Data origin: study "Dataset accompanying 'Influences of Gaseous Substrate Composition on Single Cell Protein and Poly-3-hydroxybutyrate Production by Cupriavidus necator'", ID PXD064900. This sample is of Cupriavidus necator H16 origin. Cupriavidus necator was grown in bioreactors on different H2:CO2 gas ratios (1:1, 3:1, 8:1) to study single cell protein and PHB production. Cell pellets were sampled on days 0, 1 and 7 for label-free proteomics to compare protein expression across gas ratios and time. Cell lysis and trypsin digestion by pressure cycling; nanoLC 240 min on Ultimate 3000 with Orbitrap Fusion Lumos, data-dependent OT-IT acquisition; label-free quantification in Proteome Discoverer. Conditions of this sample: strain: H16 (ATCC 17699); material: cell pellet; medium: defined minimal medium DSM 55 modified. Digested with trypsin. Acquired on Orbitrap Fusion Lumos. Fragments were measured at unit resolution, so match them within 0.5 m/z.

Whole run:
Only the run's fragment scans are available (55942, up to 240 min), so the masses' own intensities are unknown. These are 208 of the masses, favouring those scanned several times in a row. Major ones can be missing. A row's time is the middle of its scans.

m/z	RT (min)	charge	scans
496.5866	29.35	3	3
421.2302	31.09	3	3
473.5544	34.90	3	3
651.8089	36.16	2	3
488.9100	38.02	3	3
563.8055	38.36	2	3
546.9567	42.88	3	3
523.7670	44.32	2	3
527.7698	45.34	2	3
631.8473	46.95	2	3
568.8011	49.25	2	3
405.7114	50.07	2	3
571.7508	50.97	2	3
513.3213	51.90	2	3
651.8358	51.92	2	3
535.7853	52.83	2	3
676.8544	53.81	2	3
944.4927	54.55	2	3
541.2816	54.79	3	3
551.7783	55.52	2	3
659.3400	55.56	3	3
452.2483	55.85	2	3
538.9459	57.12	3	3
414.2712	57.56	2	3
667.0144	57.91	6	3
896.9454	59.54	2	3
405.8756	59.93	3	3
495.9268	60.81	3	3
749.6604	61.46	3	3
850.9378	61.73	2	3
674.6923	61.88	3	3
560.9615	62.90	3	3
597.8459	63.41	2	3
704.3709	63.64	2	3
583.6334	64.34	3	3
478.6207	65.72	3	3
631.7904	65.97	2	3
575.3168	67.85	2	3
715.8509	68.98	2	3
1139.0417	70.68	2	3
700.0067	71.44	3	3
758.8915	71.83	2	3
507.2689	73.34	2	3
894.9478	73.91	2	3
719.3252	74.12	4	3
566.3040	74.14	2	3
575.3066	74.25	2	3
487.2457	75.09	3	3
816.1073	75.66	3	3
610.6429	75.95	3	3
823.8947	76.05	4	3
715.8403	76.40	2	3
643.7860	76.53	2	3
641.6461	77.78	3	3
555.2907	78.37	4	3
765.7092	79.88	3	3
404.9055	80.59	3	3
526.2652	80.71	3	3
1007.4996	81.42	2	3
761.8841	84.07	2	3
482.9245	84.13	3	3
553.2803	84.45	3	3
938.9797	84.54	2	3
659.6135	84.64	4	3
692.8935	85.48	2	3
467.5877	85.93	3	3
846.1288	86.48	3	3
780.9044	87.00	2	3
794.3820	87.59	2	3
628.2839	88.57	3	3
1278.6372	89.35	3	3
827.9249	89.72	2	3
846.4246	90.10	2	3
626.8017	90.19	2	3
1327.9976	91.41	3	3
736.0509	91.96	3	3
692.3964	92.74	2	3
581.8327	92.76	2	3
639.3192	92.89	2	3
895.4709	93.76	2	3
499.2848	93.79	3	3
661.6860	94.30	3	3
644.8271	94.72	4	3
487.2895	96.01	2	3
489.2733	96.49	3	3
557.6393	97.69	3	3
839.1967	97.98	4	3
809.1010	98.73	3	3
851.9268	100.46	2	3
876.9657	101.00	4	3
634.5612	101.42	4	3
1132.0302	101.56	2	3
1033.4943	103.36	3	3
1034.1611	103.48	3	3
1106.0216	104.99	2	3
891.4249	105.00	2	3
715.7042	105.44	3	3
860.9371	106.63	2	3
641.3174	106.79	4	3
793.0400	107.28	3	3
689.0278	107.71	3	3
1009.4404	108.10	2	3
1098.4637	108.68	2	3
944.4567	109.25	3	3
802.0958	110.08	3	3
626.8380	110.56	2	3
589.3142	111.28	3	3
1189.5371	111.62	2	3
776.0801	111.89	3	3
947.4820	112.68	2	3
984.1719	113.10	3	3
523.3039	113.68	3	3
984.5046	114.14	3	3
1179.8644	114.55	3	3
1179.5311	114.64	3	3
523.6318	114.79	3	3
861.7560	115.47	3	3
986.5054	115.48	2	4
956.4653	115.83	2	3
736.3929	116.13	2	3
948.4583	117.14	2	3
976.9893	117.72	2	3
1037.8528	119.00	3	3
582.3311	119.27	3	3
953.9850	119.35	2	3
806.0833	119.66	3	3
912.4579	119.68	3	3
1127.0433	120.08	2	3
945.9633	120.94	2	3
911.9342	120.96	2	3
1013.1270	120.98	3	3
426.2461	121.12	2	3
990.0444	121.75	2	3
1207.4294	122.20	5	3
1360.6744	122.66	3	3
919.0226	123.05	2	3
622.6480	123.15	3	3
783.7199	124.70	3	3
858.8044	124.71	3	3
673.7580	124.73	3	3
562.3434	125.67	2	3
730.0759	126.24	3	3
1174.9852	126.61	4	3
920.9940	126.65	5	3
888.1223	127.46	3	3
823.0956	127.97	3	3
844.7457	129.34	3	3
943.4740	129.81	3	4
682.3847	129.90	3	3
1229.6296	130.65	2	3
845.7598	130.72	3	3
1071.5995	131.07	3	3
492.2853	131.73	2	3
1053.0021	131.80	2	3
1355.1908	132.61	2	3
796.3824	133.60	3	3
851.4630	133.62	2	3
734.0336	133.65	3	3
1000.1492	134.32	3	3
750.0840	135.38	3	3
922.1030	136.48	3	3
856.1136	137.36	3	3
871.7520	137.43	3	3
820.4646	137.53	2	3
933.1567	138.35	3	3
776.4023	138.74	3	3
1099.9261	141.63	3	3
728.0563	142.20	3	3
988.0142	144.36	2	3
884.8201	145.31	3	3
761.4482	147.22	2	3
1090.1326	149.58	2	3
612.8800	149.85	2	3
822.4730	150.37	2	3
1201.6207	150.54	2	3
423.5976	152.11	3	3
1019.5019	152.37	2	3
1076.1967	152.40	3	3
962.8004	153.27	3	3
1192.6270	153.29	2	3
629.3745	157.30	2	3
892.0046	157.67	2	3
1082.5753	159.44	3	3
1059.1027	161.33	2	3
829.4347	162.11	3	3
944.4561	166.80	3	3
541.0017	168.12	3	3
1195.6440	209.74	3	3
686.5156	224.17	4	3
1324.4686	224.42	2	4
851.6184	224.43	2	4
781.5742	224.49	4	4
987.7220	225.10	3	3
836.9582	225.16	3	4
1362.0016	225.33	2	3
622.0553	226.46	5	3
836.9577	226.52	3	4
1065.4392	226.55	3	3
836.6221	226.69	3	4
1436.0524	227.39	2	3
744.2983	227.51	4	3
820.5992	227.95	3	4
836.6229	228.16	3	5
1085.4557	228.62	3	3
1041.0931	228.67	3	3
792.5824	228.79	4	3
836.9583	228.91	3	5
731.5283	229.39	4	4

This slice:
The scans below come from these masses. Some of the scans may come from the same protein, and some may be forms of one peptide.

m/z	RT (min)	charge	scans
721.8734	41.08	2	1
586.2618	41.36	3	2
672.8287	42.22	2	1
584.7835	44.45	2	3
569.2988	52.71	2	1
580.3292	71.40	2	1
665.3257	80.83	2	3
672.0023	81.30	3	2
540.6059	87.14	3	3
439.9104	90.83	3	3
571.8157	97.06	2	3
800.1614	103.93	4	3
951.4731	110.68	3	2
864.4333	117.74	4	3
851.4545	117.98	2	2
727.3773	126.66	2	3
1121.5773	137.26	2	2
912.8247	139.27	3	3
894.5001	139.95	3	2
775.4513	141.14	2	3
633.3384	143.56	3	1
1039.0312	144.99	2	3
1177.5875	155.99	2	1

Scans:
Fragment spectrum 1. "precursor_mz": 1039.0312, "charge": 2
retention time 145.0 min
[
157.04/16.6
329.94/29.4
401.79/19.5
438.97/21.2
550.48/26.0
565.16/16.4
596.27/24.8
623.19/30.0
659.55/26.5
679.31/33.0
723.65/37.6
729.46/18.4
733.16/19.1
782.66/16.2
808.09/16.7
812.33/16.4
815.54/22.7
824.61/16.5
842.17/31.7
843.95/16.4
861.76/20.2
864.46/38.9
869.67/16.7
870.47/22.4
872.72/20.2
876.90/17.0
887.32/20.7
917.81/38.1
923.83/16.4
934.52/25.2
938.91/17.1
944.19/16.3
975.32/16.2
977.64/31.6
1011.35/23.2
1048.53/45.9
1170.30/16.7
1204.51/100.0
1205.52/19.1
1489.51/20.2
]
Interpretation: SSLEGNDAVGVALAAAFAAQSK, 60%
Fragment annotation:
157.04 b2-H2O
864.46 y9
977.64 y10
1011.35 b11-H2O
1048.53 y11
1204.51 y13
1205.52 y13 isotope
1489.51 y16

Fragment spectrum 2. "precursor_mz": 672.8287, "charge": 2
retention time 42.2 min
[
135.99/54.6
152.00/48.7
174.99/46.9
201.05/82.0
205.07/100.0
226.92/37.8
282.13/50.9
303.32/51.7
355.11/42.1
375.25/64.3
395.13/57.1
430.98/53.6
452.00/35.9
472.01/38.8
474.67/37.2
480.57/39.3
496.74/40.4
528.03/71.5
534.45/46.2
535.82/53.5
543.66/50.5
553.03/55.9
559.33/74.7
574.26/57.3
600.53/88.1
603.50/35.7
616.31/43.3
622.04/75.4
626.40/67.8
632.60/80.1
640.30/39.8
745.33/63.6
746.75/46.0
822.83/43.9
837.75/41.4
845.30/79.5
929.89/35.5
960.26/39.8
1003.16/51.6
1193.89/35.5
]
Interpretation: DIAAEAQSQQQR, 90%
Fragment annotation:
174.99 y1
201.05 a2
282.13 b3-H2O
430.98 y3
559.33 y4
845.30 y7

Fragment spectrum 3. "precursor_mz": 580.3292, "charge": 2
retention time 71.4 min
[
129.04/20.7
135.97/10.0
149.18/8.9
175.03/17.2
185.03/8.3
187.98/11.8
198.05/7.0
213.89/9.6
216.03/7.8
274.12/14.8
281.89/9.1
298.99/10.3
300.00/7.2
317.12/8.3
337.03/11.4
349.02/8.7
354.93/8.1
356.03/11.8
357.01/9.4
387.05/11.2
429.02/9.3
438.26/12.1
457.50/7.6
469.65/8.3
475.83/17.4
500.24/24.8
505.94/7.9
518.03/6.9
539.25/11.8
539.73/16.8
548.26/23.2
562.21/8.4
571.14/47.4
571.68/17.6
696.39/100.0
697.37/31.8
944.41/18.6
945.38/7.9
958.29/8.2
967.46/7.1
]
Interpretation: QSTM[+15.9949]PVLLVR, 99%
Fragment annotation:
175.03 y1
187.98 a2
198.05 b2-H2O
216.03 b2
274.12 y2
298.99 b3-H2O
317.12 b3
387.05 y3
500.24 y4
571.14 prec-H2O++
696.39 y6
697.37 y6 isotope
944.41 y8
945.38 y8 isotope
967.46 b9-H2O

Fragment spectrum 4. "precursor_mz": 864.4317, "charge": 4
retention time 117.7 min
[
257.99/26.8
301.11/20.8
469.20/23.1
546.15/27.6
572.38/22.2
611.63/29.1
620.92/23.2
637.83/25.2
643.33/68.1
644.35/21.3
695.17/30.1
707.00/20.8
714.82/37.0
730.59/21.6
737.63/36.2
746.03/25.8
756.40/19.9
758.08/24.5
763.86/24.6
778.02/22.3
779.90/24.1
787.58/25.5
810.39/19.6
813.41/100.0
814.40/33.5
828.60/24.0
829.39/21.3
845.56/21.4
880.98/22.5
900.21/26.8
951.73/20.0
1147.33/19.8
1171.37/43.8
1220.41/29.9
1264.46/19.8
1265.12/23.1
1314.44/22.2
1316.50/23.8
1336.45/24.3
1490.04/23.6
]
Interpretation: AGEIGSSTM[+15.9949]PHKVNPIDFENSEGNLGLANAVLR isolated at M+1, 80%
Fragment annotation:
257.99 b3
546.15 b16+++
572.38 y5
643.33 y6
644.35 y6 isotope
714.82 y14++ or b20+++
756.40 y7
813.41 y8
814.40 y8 isotope
900.21 b26+++
951.73 y26+++
1264.46 b24++

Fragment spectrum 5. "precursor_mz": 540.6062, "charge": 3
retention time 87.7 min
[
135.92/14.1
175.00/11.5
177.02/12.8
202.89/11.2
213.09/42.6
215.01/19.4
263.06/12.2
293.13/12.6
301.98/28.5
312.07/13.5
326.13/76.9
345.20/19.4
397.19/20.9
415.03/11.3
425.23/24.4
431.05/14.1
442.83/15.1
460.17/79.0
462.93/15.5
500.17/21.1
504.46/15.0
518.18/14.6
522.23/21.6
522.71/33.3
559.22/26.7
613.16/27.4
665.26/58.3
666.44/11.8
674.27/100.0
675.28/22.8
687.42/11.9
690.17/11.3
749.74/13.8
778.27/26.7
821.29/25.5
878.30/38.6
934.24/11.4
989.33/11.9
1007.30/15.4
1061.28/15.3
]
Interpretation: GAKNELEGFDVDVAR, 99%
Fragment annotation:
175.00 y1
345.20 y3
460.17 y4
500.17 b5
504.46 y9++
522.23 b10-H2O++
559.22 y5
613.16 b6
674.27 y6
675.28 y6 isotope
821.29 y7
878.30 y8
989.33 y9-H2O
1007.30 y9
1061.28 b10

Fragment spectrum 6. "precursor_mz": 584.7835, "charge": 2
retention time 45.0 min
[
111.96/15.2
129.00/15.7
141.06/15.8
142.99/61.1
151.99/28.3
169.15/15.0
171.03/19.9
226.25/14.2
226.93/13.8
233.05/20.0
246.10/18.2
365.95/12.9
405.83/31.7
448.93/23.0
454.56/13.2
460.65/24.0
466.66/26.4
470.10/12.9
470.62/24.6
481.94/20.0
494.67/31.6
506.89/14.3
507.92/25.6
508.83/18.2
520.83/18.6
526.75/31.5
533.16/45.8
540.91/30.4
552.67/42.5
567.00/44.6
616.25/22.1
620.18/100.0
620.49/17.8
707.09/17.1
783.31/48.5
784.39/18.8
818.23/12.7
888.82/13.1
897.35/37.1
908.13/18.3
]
Interpretation: GITNYSSAEAR, 99%
Fragment annotation:
142.99 a2
171.03 b2
246.10 y2
533.16 y5
620.18 y6
783.31 y7
784.39 y7 isotope
897.35 y8

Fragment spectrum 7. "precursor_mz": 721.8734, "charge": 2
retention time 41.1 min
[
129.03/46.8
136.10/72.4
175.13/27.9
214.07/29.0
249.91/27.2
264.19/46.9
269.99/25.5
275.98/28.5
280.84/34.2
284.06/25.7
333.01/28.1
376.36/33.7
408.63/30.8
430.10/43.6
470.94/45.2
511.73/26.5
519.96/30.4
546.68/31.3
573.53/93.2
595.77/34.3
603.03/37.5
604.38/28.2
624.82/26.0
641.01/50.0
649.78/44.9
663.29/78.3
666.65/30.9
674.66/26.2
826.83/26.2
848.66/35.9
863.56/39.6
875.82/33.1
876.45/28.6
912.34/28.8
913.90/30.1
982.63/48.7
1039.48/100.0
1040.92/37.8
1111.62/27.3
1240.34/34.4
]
Interpretation: not identified

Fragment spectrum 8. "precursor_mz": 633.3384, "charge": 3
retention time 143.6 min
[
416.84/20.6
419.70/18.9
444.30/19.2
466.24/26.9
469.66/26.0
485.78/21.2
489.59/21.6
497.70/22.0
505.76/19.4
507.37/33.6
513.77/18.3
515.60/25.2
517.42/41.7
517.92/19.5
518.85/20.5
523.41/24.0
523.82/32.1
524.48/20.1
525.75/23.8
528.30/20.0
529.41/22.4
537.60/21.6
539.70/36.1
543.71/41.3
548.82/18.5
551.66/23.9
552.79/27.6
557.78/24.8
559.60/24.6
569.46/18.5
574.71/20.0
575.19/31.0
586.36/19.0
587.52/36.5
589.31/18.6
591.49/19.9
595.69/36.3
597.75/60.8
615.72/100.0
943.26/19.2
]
Interpretation: unassigned

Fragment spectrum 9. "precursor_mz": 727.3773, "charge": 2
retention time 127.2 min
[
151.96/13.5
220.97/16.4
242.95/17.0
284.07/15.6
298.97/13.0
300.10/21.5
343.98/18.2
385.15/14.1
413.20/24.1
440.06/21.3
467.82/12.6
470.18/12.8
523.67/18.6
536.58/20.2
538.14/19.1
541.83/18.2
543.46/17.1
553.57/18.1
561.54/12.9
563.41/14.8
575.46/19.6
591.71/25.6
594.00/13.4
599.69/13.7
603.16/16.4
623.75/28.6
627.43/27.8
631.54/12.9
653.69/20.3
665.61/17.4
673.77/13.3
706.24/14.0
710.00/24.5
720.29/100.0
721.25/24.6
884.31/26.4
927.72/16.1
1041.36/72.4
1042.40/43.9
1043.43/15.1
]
Interpretation: IGLEGTYPPFGFR, 90%
Fragment annotation:
284.07 b3
385.15 a4
413.20 b4
470.18 b5
720.29 y6
721.25 y6 isotope
1041.36 y9
1042.40 y9 isotope

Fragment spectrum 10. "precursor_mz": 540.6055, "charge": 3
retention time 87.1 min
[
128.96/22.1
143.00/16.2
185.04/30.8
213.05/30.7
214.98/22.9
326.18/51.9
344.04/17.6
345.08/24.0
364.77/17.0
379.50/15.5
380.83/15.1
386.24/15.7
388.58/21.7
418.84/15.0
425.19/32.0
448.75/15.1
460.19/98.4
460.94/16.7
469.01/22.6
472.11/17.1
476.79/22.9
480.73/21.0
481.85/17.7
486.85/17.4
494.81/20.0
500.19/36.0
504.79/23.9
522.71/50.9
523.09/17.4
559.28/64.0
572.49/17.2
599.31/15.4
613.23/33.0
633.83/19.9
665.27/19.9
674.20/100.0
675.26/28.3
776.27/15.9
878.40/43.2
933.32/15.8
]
The same precursor as scan 5. Recurring here: that scan's b5, b6, y3, y4, y5, y6 and y8.
Interpretation: GAKNELEGFDVDVAR, 99%
Fragment annotation:
128.96 b2
345.08 y3
460.19 y4
500.19 b5
522.71 b10-H2O++ or b10-NH3++
559.28 y5
613.23 b6
674.20 y6
675.26 y6 isotope
878.40 y8

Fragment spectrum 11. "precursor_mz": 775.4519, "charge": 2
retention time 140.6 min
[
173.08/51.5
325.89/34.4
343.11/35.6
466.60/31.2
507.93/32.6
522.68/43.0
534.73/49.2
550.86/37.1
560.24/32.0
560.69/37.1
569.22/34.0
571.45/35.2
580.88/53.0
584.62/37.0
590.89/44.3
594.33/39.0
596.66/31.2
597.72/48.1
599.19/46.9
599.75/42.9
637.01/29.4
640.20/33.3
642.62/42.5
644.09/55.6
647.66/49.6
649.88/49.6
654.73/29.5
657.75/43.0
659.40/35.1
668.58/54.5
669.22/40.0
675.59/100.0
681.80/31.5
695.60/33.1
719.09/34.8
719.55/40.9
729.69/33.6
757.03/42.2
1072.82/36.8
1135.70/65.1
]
Interpretation: ELTAPLDVAALLPAR, 90%
Fragment annotation:
343.11 y3
569.22 y5
640.20 y6
654.73 y13++
1135.70 y11

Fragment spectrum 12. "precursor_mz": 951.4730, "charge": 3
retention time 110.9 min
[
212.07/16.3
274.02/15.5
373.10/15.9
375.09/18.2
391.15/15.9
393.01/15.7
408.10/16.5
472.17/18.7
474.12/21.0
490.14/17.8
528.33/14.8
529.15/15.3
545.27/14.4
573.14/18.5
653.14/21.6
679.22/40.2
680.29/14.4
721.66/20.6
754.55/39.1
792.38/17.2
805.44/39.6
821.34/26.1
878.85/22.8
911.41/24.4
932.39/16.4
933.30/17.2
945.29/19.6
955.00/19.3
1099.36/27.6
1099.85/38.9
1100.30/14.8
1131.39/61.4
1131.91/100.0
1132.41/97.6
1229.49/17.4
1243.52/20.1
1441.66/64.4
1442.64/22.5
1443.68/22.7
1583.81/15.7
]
Interpretation: VVGSFTPAGESPNPAPDLTAAGHPIM[+15.9949]FR, 90%
Fragment annotation:
472.17 b5-H2O
490.14 b5
573.14 b6-H2O
679.22 y5
680.29 y5 isotope
754.55 y22+++ or b16++
805.44 y15++
911.41 y17++
955.00 b20++
1099.36 y10-NH3
1131.91 y22++
1229.49 y11
1243.52 b13
1441.66 y13
1442.64 y13 isotope

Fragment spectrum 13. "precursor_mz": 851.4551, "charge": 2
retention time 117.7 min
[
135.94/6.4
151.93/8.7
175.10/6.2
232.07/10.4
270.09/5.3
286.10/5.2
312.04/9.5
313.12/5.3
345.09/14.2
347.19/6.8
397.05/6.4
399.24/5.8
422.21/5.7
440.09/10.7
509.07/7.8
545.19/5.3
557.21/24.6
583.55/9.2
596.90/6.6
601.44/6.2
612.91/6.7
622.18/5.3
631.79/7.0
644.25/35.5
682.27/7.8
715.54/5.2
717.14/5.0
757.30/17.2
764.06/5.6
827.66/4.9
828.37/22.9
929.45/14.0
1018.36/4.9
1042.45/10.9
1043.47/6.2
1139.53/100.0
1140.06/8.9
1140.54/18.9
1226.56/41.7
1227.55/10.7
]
Interpretation: TSSSLSPLTALSPIDGR, 99%
Fragment annotation:
175.10 y1
232.07 y2
345.09 b4-H2O
347.19 y3
545.19 b6-H2O
557.21 y5
644.25 y6
757.30 y7
828.37 y8
929.45 y9
1042.45 y10
1043.47 y10 isotope
1139.53 y11
1226.56 y12
1227.55 y12 isotope

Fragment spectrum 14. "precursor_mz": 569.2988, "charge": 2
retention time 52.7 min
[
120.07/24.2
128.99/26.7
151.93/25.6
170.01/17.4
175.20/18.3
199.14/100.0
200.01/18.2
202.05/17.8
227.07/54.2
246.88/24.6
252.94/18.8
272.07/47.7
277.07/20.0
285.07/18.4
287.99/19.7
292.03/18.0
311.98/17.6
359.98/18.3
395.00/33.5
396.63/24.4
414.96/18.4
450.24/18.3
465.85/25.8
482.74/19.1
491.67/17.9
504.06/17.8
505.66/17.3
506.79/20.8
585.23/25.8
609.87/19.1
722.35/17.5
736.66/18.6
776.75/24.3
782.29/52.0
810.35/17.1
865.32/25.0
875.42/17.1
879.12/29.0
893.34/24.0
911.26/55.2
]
Interpretation: LIEPDPSNPR, 65%
Fragment annotation:
175.20 y1
199.14 a2
227.07 b2
272.07 y2
782.29 y7
893.34 y8-H2O
911.26 y8

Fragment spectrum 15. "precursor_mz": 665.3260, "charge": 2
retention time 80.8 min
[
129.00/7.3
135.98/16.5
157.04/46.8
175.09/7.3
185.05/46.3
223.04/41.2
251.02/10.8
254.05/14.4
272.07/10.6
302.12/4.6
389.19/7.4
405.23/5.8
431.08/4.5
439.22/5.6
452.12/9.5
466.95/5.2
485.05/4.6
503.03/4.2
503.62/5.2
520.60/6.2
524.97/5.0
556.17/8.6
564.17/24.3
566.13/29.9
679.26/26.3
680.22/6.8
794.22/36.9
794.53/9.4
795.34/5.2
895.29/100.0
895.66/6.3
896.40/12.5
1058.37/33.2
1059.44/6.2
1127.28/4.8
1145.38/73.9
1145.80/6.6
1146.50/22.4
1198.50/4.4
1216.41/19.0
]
Interpretation: LASYTDLNNYR, 99%
Fragment annotation:
135.98 imm(Y)
157.04 a2
175.09 y1
185.05 b2
254.05 b3-H2O
272.07 b3
439.22 y7-H2O++
452.12 y3
520.60 y8-H2O++
564.17 y9-H2O++
566.13 y4
679.26 y5
680.22 y5 isotope
794.22 y6
895.29 y7
1058.37 y8
1059.44 y8 isotope
1145.38 y9
1198.50 y10-H2O
1216.41 y10

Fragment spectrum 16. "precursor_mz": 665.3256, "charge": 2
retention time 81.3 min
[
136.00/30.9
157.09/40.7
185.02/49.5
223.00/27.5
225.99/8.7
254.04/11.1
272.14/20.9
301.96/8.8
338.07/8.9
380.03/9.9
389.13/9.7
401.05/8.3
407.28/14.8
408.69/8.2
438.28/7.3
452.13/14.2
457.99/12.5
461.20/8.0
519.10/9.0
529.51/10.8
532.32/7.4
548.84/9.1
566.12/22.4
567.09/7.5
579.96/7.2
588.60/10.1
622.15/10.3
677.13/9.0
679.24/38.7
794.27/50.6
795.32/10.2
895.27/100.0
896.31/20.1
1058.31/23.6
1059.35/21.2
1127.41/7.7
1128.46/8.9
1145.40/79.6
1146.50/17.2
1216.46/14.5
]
Same precursor as scan 15. Shared peaks include scan 15's y3, y4, y5, y6, y7, y8, y9 and y10.
Interpretation: LASYTDLNNYR, 99%
Fragment annotation:
136.00 imm(Y)
157.09 a2
185.02 b2
254.04 b3-H2O
272.14 b3
338.07 y2
452.13 y3
529.51 y8++
566.12 y4
567.09 y4 isotope
679.24 y5
794.27 y6
795.32 y6 isotope
895.27 y7
896.31 y7 isotope
1058.31 y8
1128.46 y9-NH3
1145.40 y9
1146.50 y9 isotope
1216.46 y10

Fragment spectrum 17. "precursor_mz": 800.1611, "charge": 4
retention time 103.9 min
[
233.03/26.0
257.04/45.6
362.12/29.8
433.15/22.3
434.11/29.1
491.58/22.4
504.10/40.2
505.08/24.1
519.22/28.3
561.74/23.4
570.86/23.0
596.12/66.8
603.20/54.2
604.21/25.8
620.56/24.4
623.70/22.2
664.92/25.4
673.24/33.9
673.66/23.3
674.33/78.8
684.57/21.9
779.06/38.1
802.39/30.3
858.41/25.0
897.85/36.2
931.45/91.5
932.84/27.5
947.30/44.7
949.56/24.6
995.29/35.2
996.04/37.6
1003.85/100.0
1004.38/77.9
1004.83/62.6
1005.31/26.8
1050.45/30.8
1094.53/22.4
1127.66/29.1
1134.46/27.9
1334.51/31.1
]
Interpretation: ANALLAHEETVGKPGFTGVNPYEQAVAAGASK, 99%
Fragment annotation:
257.04 b3
362.12 y4
433.15 y5
504.10 y6
603.20 y7
604.21 y7 isotope
664.92 y20+++
674.33 y8
802.39 y9
897.85 b18++
931.45 y10
932.84 y19++
947.30 b19++
1003.85 b20++
1050.45 b10
1094.53 y11
1134.46 b22++
1334.51 b13

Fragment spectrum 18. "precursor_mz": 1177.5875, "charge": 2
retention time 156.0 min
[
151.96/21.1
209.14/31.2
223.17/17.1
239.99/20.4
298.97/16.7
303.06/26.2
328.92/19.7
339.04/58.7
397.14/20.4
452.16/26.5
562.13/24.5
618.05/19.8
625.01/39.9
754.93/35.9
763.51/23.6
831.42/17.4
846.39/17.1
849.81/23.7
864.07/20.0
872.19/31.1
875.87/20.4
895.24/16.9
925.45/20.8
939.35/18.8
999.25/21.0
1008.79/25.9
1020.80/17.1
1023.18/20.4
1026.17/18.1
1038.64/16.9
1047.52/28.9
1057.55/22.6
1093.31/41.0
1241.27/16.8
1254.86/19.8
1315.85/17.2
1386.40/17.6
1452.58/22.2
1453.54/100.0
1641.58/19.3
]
Interpretation: [-17.0265]-QQVLDFSTPYVYSDAQLIQR, 90%
Fragment annotation:
239.99 b2
303.06 y2
339.04 b3
452.16 b4
999.25 b9
1093.31 y9
1452.58 y12

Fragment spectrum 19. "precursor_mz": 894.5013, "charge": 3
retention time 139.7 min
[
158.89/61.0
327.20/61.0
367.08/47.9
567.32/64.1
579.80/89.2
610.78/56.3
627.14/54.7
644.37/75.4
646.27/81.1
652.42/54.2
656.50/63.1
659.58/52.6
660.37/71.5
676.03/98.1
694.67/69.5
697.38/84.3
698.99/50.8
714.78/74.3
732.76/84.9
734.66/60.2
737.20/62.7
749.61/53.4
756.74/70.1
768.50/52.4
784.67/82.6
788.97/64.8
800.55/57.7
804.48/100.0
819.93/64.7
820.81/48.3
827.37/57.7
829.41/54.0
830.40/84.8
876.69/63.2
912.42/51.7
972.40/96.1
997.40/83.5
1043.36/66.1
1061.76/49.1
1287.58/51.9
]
Interpretation: DLVLLAASLSLLLASVQGSWPNAQKS, 30%
Fragment annotation:
158.89 imm(W)
644.37 y6
697.38 b14++
737.20 y14++
830.40 y7

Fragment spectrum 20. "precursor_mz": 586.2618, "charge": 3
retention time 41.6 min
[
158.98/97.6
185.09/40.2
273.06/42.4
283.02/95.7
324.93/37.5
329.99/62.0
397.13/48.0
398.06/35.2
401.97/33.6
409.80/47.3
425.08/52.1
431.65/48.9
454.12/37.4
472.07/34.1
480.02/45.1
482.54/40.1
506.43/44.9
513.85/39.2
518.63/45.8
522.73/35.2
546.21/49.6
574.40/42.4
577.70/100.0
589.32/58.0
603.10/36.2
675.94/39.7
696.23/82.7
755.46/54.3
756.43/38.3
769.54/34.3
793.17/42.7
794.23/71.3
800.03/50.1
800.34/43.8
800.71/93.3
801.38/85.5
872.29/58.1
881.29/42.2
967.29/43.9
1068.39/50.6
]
Interpretation: SAETYHTSSPSM[+15.9949]DISK, 90%
Fragment annotation:
158.98 b2
482.54 b9++
603.10 y11++
696.23 y6
793.17 y7
800.03 y14++
967.29 y9
1068.39 y10

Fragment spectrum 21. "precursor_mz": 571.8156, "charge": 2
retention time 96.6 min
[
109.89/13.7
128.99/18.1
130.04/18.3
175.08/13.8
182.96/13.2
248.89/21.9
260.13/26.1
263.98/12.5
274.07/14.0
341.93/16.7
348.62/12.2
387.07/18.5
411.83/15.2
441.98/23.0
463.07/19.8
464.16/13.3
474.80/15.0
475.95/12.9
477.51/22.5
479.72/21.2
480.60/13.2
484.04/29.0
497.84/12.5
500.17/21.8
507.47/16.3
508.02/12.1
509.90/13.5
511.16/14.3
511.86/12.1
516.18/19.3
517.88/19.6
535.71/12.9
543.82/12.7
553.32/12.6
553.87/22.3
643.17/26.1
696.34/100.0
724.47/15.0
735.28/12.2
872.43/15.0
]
Relative to scan 3, the neutral mass is about 17.03 Da lighter. Recurring here: scan 3's y1, y2, y3, y4 and y6.
Interpretation: [-17.0265]-QSTM[+15.9949]PVLLVR, 99%
Fragment annotation:
175.08 y1
274.07 y2
348.62 y6++
387.07 y3
500.17 y4
516.18 y9++ or a5
643.17 b6
696.34 y6

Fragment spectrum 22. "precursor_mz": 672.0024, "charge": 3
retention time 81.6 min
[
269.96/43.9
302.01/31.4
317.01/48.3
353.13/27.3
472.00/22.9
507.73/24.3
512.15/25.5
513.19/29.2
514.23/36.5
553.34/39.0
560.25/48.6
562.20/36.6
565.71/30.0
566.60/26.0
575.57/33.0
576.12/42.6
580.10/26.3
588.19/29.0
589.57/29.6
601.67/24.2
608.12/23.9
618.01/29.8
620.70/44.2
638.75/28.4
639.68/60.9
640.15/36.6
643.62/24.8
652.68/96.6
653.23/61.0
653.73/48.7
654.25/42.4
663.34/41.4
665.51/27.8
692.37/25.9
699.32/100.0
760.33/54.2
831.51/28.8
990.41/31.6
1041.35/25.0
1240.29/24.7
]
Interpretation: LVTEAPVPGDM[+15.9949]GASINEAAR, 90%
Fragment annotation:
317.01 y3
514.23 b5
560.25 y5
576.12 y11++
652.68 y13++
692.37 b7-H2O
760.33 y7
831.51 y8

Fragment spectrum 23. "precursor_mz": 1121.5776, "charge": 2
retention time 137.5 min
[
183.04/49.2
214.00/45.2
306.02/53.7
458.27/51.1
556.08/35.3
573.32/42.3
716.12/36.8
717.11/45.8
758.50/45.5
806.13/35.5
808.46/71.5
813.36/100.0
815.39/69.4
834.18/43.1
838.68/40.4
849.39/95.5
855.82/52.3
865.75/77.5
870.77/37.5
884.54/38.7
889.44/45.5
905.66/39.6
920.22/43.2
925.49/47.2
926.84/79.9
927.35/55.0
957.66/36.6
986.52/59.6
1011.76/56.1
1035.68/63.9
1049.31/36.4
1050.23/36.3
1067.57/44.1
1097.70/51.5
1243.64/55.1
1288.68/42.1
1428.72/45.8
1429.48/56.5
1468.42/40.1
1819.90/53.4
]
Interpretation: VNPIDFENSEGNLGLANAVLR, 90%
Fragment annotation:
214.00 b2
458.27 y4
813.36 y8
815.39 b7
1097.70 y11
1429.48 b13

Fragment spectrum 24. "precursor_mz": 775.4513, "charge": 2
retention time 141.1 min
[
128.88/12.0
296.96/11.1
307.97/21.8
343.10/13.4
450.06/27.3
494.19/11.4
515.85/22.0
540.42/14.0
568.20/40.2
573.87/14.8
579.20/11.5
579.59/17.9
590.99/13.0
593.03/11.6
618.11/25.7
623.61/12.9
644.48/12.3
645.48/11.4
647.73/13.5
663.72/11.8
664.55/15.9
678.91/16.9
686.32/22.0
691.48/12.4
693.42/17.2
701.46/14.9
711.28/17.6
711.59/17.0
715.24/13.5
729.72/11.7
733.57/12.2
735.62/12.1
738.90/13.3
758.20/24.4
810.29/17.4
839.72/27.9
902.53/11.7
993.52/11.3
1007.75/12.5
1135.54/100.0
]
Interpretation: ELTAPLDVAALLPAR, 90%
Fragment annotation:
343.10 y3
494.19 b5-H2O
568.20 y11++
711.28 y7
810.29 y8
1135.54 y11

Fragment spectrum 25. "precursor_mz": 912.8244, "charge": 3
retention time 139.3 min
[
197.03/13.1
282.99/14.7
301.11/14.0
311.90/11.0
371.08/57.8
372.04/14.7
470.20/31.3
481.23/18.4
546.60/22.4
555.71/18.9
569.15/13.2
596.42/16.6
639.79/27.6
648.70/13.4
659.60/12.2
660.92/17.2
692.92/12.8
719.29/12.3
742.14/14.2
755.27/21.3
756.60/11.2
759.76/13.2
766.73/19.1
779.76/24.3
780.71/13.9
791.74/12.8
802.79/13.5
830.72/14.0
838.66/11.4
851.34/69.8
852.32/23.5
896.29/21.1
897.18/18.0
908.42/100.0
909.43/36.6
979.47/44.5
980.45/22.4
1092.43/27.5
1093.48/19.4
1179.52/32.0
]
Interpretation: VPAPESTDVLTVSNFSLAGPGGAVVPVR, 90%
Fragment annotation:
197.03 b2
371.08 y3
372.04 y3 isotope
470.20 y4
555.71 b11++
569.15 y5
648.70 b13++
755.27 y16-H2O++
779.76 b15++
851.34 y9
852.32 y9 isotope
896.29 b9
908.42 y10
909.43 y10 isotope
979.47 y11
980.45 y11 isotope
1092.43 y12 or b11-H2O
1179.52 y13

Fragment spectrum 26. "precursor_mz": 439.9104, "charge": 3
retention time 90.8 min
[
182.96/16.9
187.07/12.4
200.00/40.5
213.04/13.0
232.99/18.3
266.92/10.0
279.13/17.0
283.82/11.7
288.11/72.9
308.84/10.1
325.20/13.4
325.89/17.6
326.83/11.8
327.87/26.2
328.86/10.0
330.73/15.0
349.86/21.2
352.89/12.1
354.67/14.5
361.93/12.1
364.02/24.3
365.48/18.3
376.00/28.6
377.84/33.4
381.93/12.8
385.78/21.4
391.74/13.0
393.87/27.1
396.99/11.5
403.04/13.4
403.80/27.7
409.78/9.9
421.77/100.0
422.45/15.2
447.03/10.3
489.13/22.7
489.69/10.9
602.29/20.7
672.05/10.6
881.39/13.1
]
Interpretation: NLIPDYAKDIR, 90%
Fragment annotation:
200.00 a2
288.11 y2
403.04 y3
489.13 y8++
602.29 y5 or y10++

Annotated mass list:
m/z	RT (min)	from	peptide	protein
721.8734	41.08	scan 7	not assigned	-
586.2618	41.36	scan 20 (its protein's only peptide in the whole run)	SAETYHTSSPSM[+15.9949]DISK	thrC (rests on one peptide)
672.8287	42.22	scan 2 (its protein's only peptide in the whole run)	DIAAEAQSQQQR	fdhC (rests on one peptide)
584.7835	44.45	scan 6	GITNYSSAEAR	proB
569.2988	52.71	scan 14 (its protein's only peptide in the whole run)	LIEPDPSNPR (uncertain)	ompR, if the peptide is right (rests on one peptide)
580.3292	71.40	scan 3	QSTM[+15.9949]PVLLVR	Universal stress protein (Q0K5Z3)
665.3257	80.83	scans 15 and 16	LASYTDLNNYR	PHG342
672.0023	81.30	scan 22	LVTEAPVPGDM[+15.9949]GASINEAAR	Universal stress protein (Q0K5Z3)
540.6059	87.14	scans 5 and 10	GAKNELEGFDVDVAR	ABC-type transporter, periplasmic component: PAAT family (Q0KDK2)
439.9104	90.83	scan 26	NLIPDYAKDIR	ahpD
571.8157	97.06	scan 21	[-17.0265]-QSTM[+15.9949]PVLLVR	Universal stress protein (Q0K5Z3)
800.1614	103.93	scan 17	ANALLAHEETVGKPGFTGVNPYEQAVAAGASK	PHG342
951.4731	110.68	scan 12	VVGSFTPAGESPNPAPDLTAAGHPIM[+15.9949]FR	PHG342
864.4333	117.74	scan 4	AGEIGSSTM[+15.9949]PHKVNPIDFENSEGNLGLANAVLR isolated at M+1 (uncertain)	purB, if the peptide is right
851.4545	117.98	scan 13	TSSSLSPLTALSPIDGR	purB
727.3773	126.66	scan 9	IGLEGTYPPFGFR	ABC-type transporter, periplasmic component: PAAT family (Q0KDK2)
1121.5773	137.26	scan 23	VNPIDFENSEGNLGLANAVLR	purB
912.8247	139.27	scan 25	VPAPESTDVLTVSNFSLAGPGGAVVPVR	PHG342
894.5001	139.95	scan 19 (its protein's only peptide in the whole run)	DLVLLAASLSLLLASVQGSWPNAQKS (only a guess)	DUF417 family protein (Q0KAR2), if the peptide is right (rests on one peptide)
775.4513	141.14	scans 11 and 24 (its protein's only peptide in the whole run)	ELTAPLDVAALLPAR	caa (rests on one peptide)
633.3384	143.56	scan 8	not assigned	-
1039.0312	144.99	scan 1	SSLEGNDAVGVALAAAFAAQSK (uncertain)	ahpD, if the peptide is right
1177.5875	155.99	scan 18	[-17.0265]-QQVLDFSTPYVYSDAQLIQR	ABC-type transporter, periplasmic component: PAAT family (Q0KDK2)

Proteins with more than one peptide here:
- Scans 3, 21 and 22: 2 peptides of Universal stress protein (H16_A3519, Q0K5Z3). These scans cover residues 90-109 and 141-150 of its 156 residues.
- Scans 5, 9, 10 and 18: 3 peptides of ABC-type transporter, periplasmic component: PAAT family (H16_A0772, Q0KDK2). These scans cover residues 45-72 and 115-134 of its 273 residues.
- Scans 12, 15, 16, 17 and 25: 4 peptides of SCP domain-containing protein (PHG342, Q7WX00). These scans cover residues 93-103, 130-161 and 245-300 of its 361 residues.
- Scans 13 and 23: 2 peptides of Adenylosuccinate lyase (purB, Q0K722). These scans cover residues 2-18 and 305-325 of its 458 residues. Scan 4 may belong here too.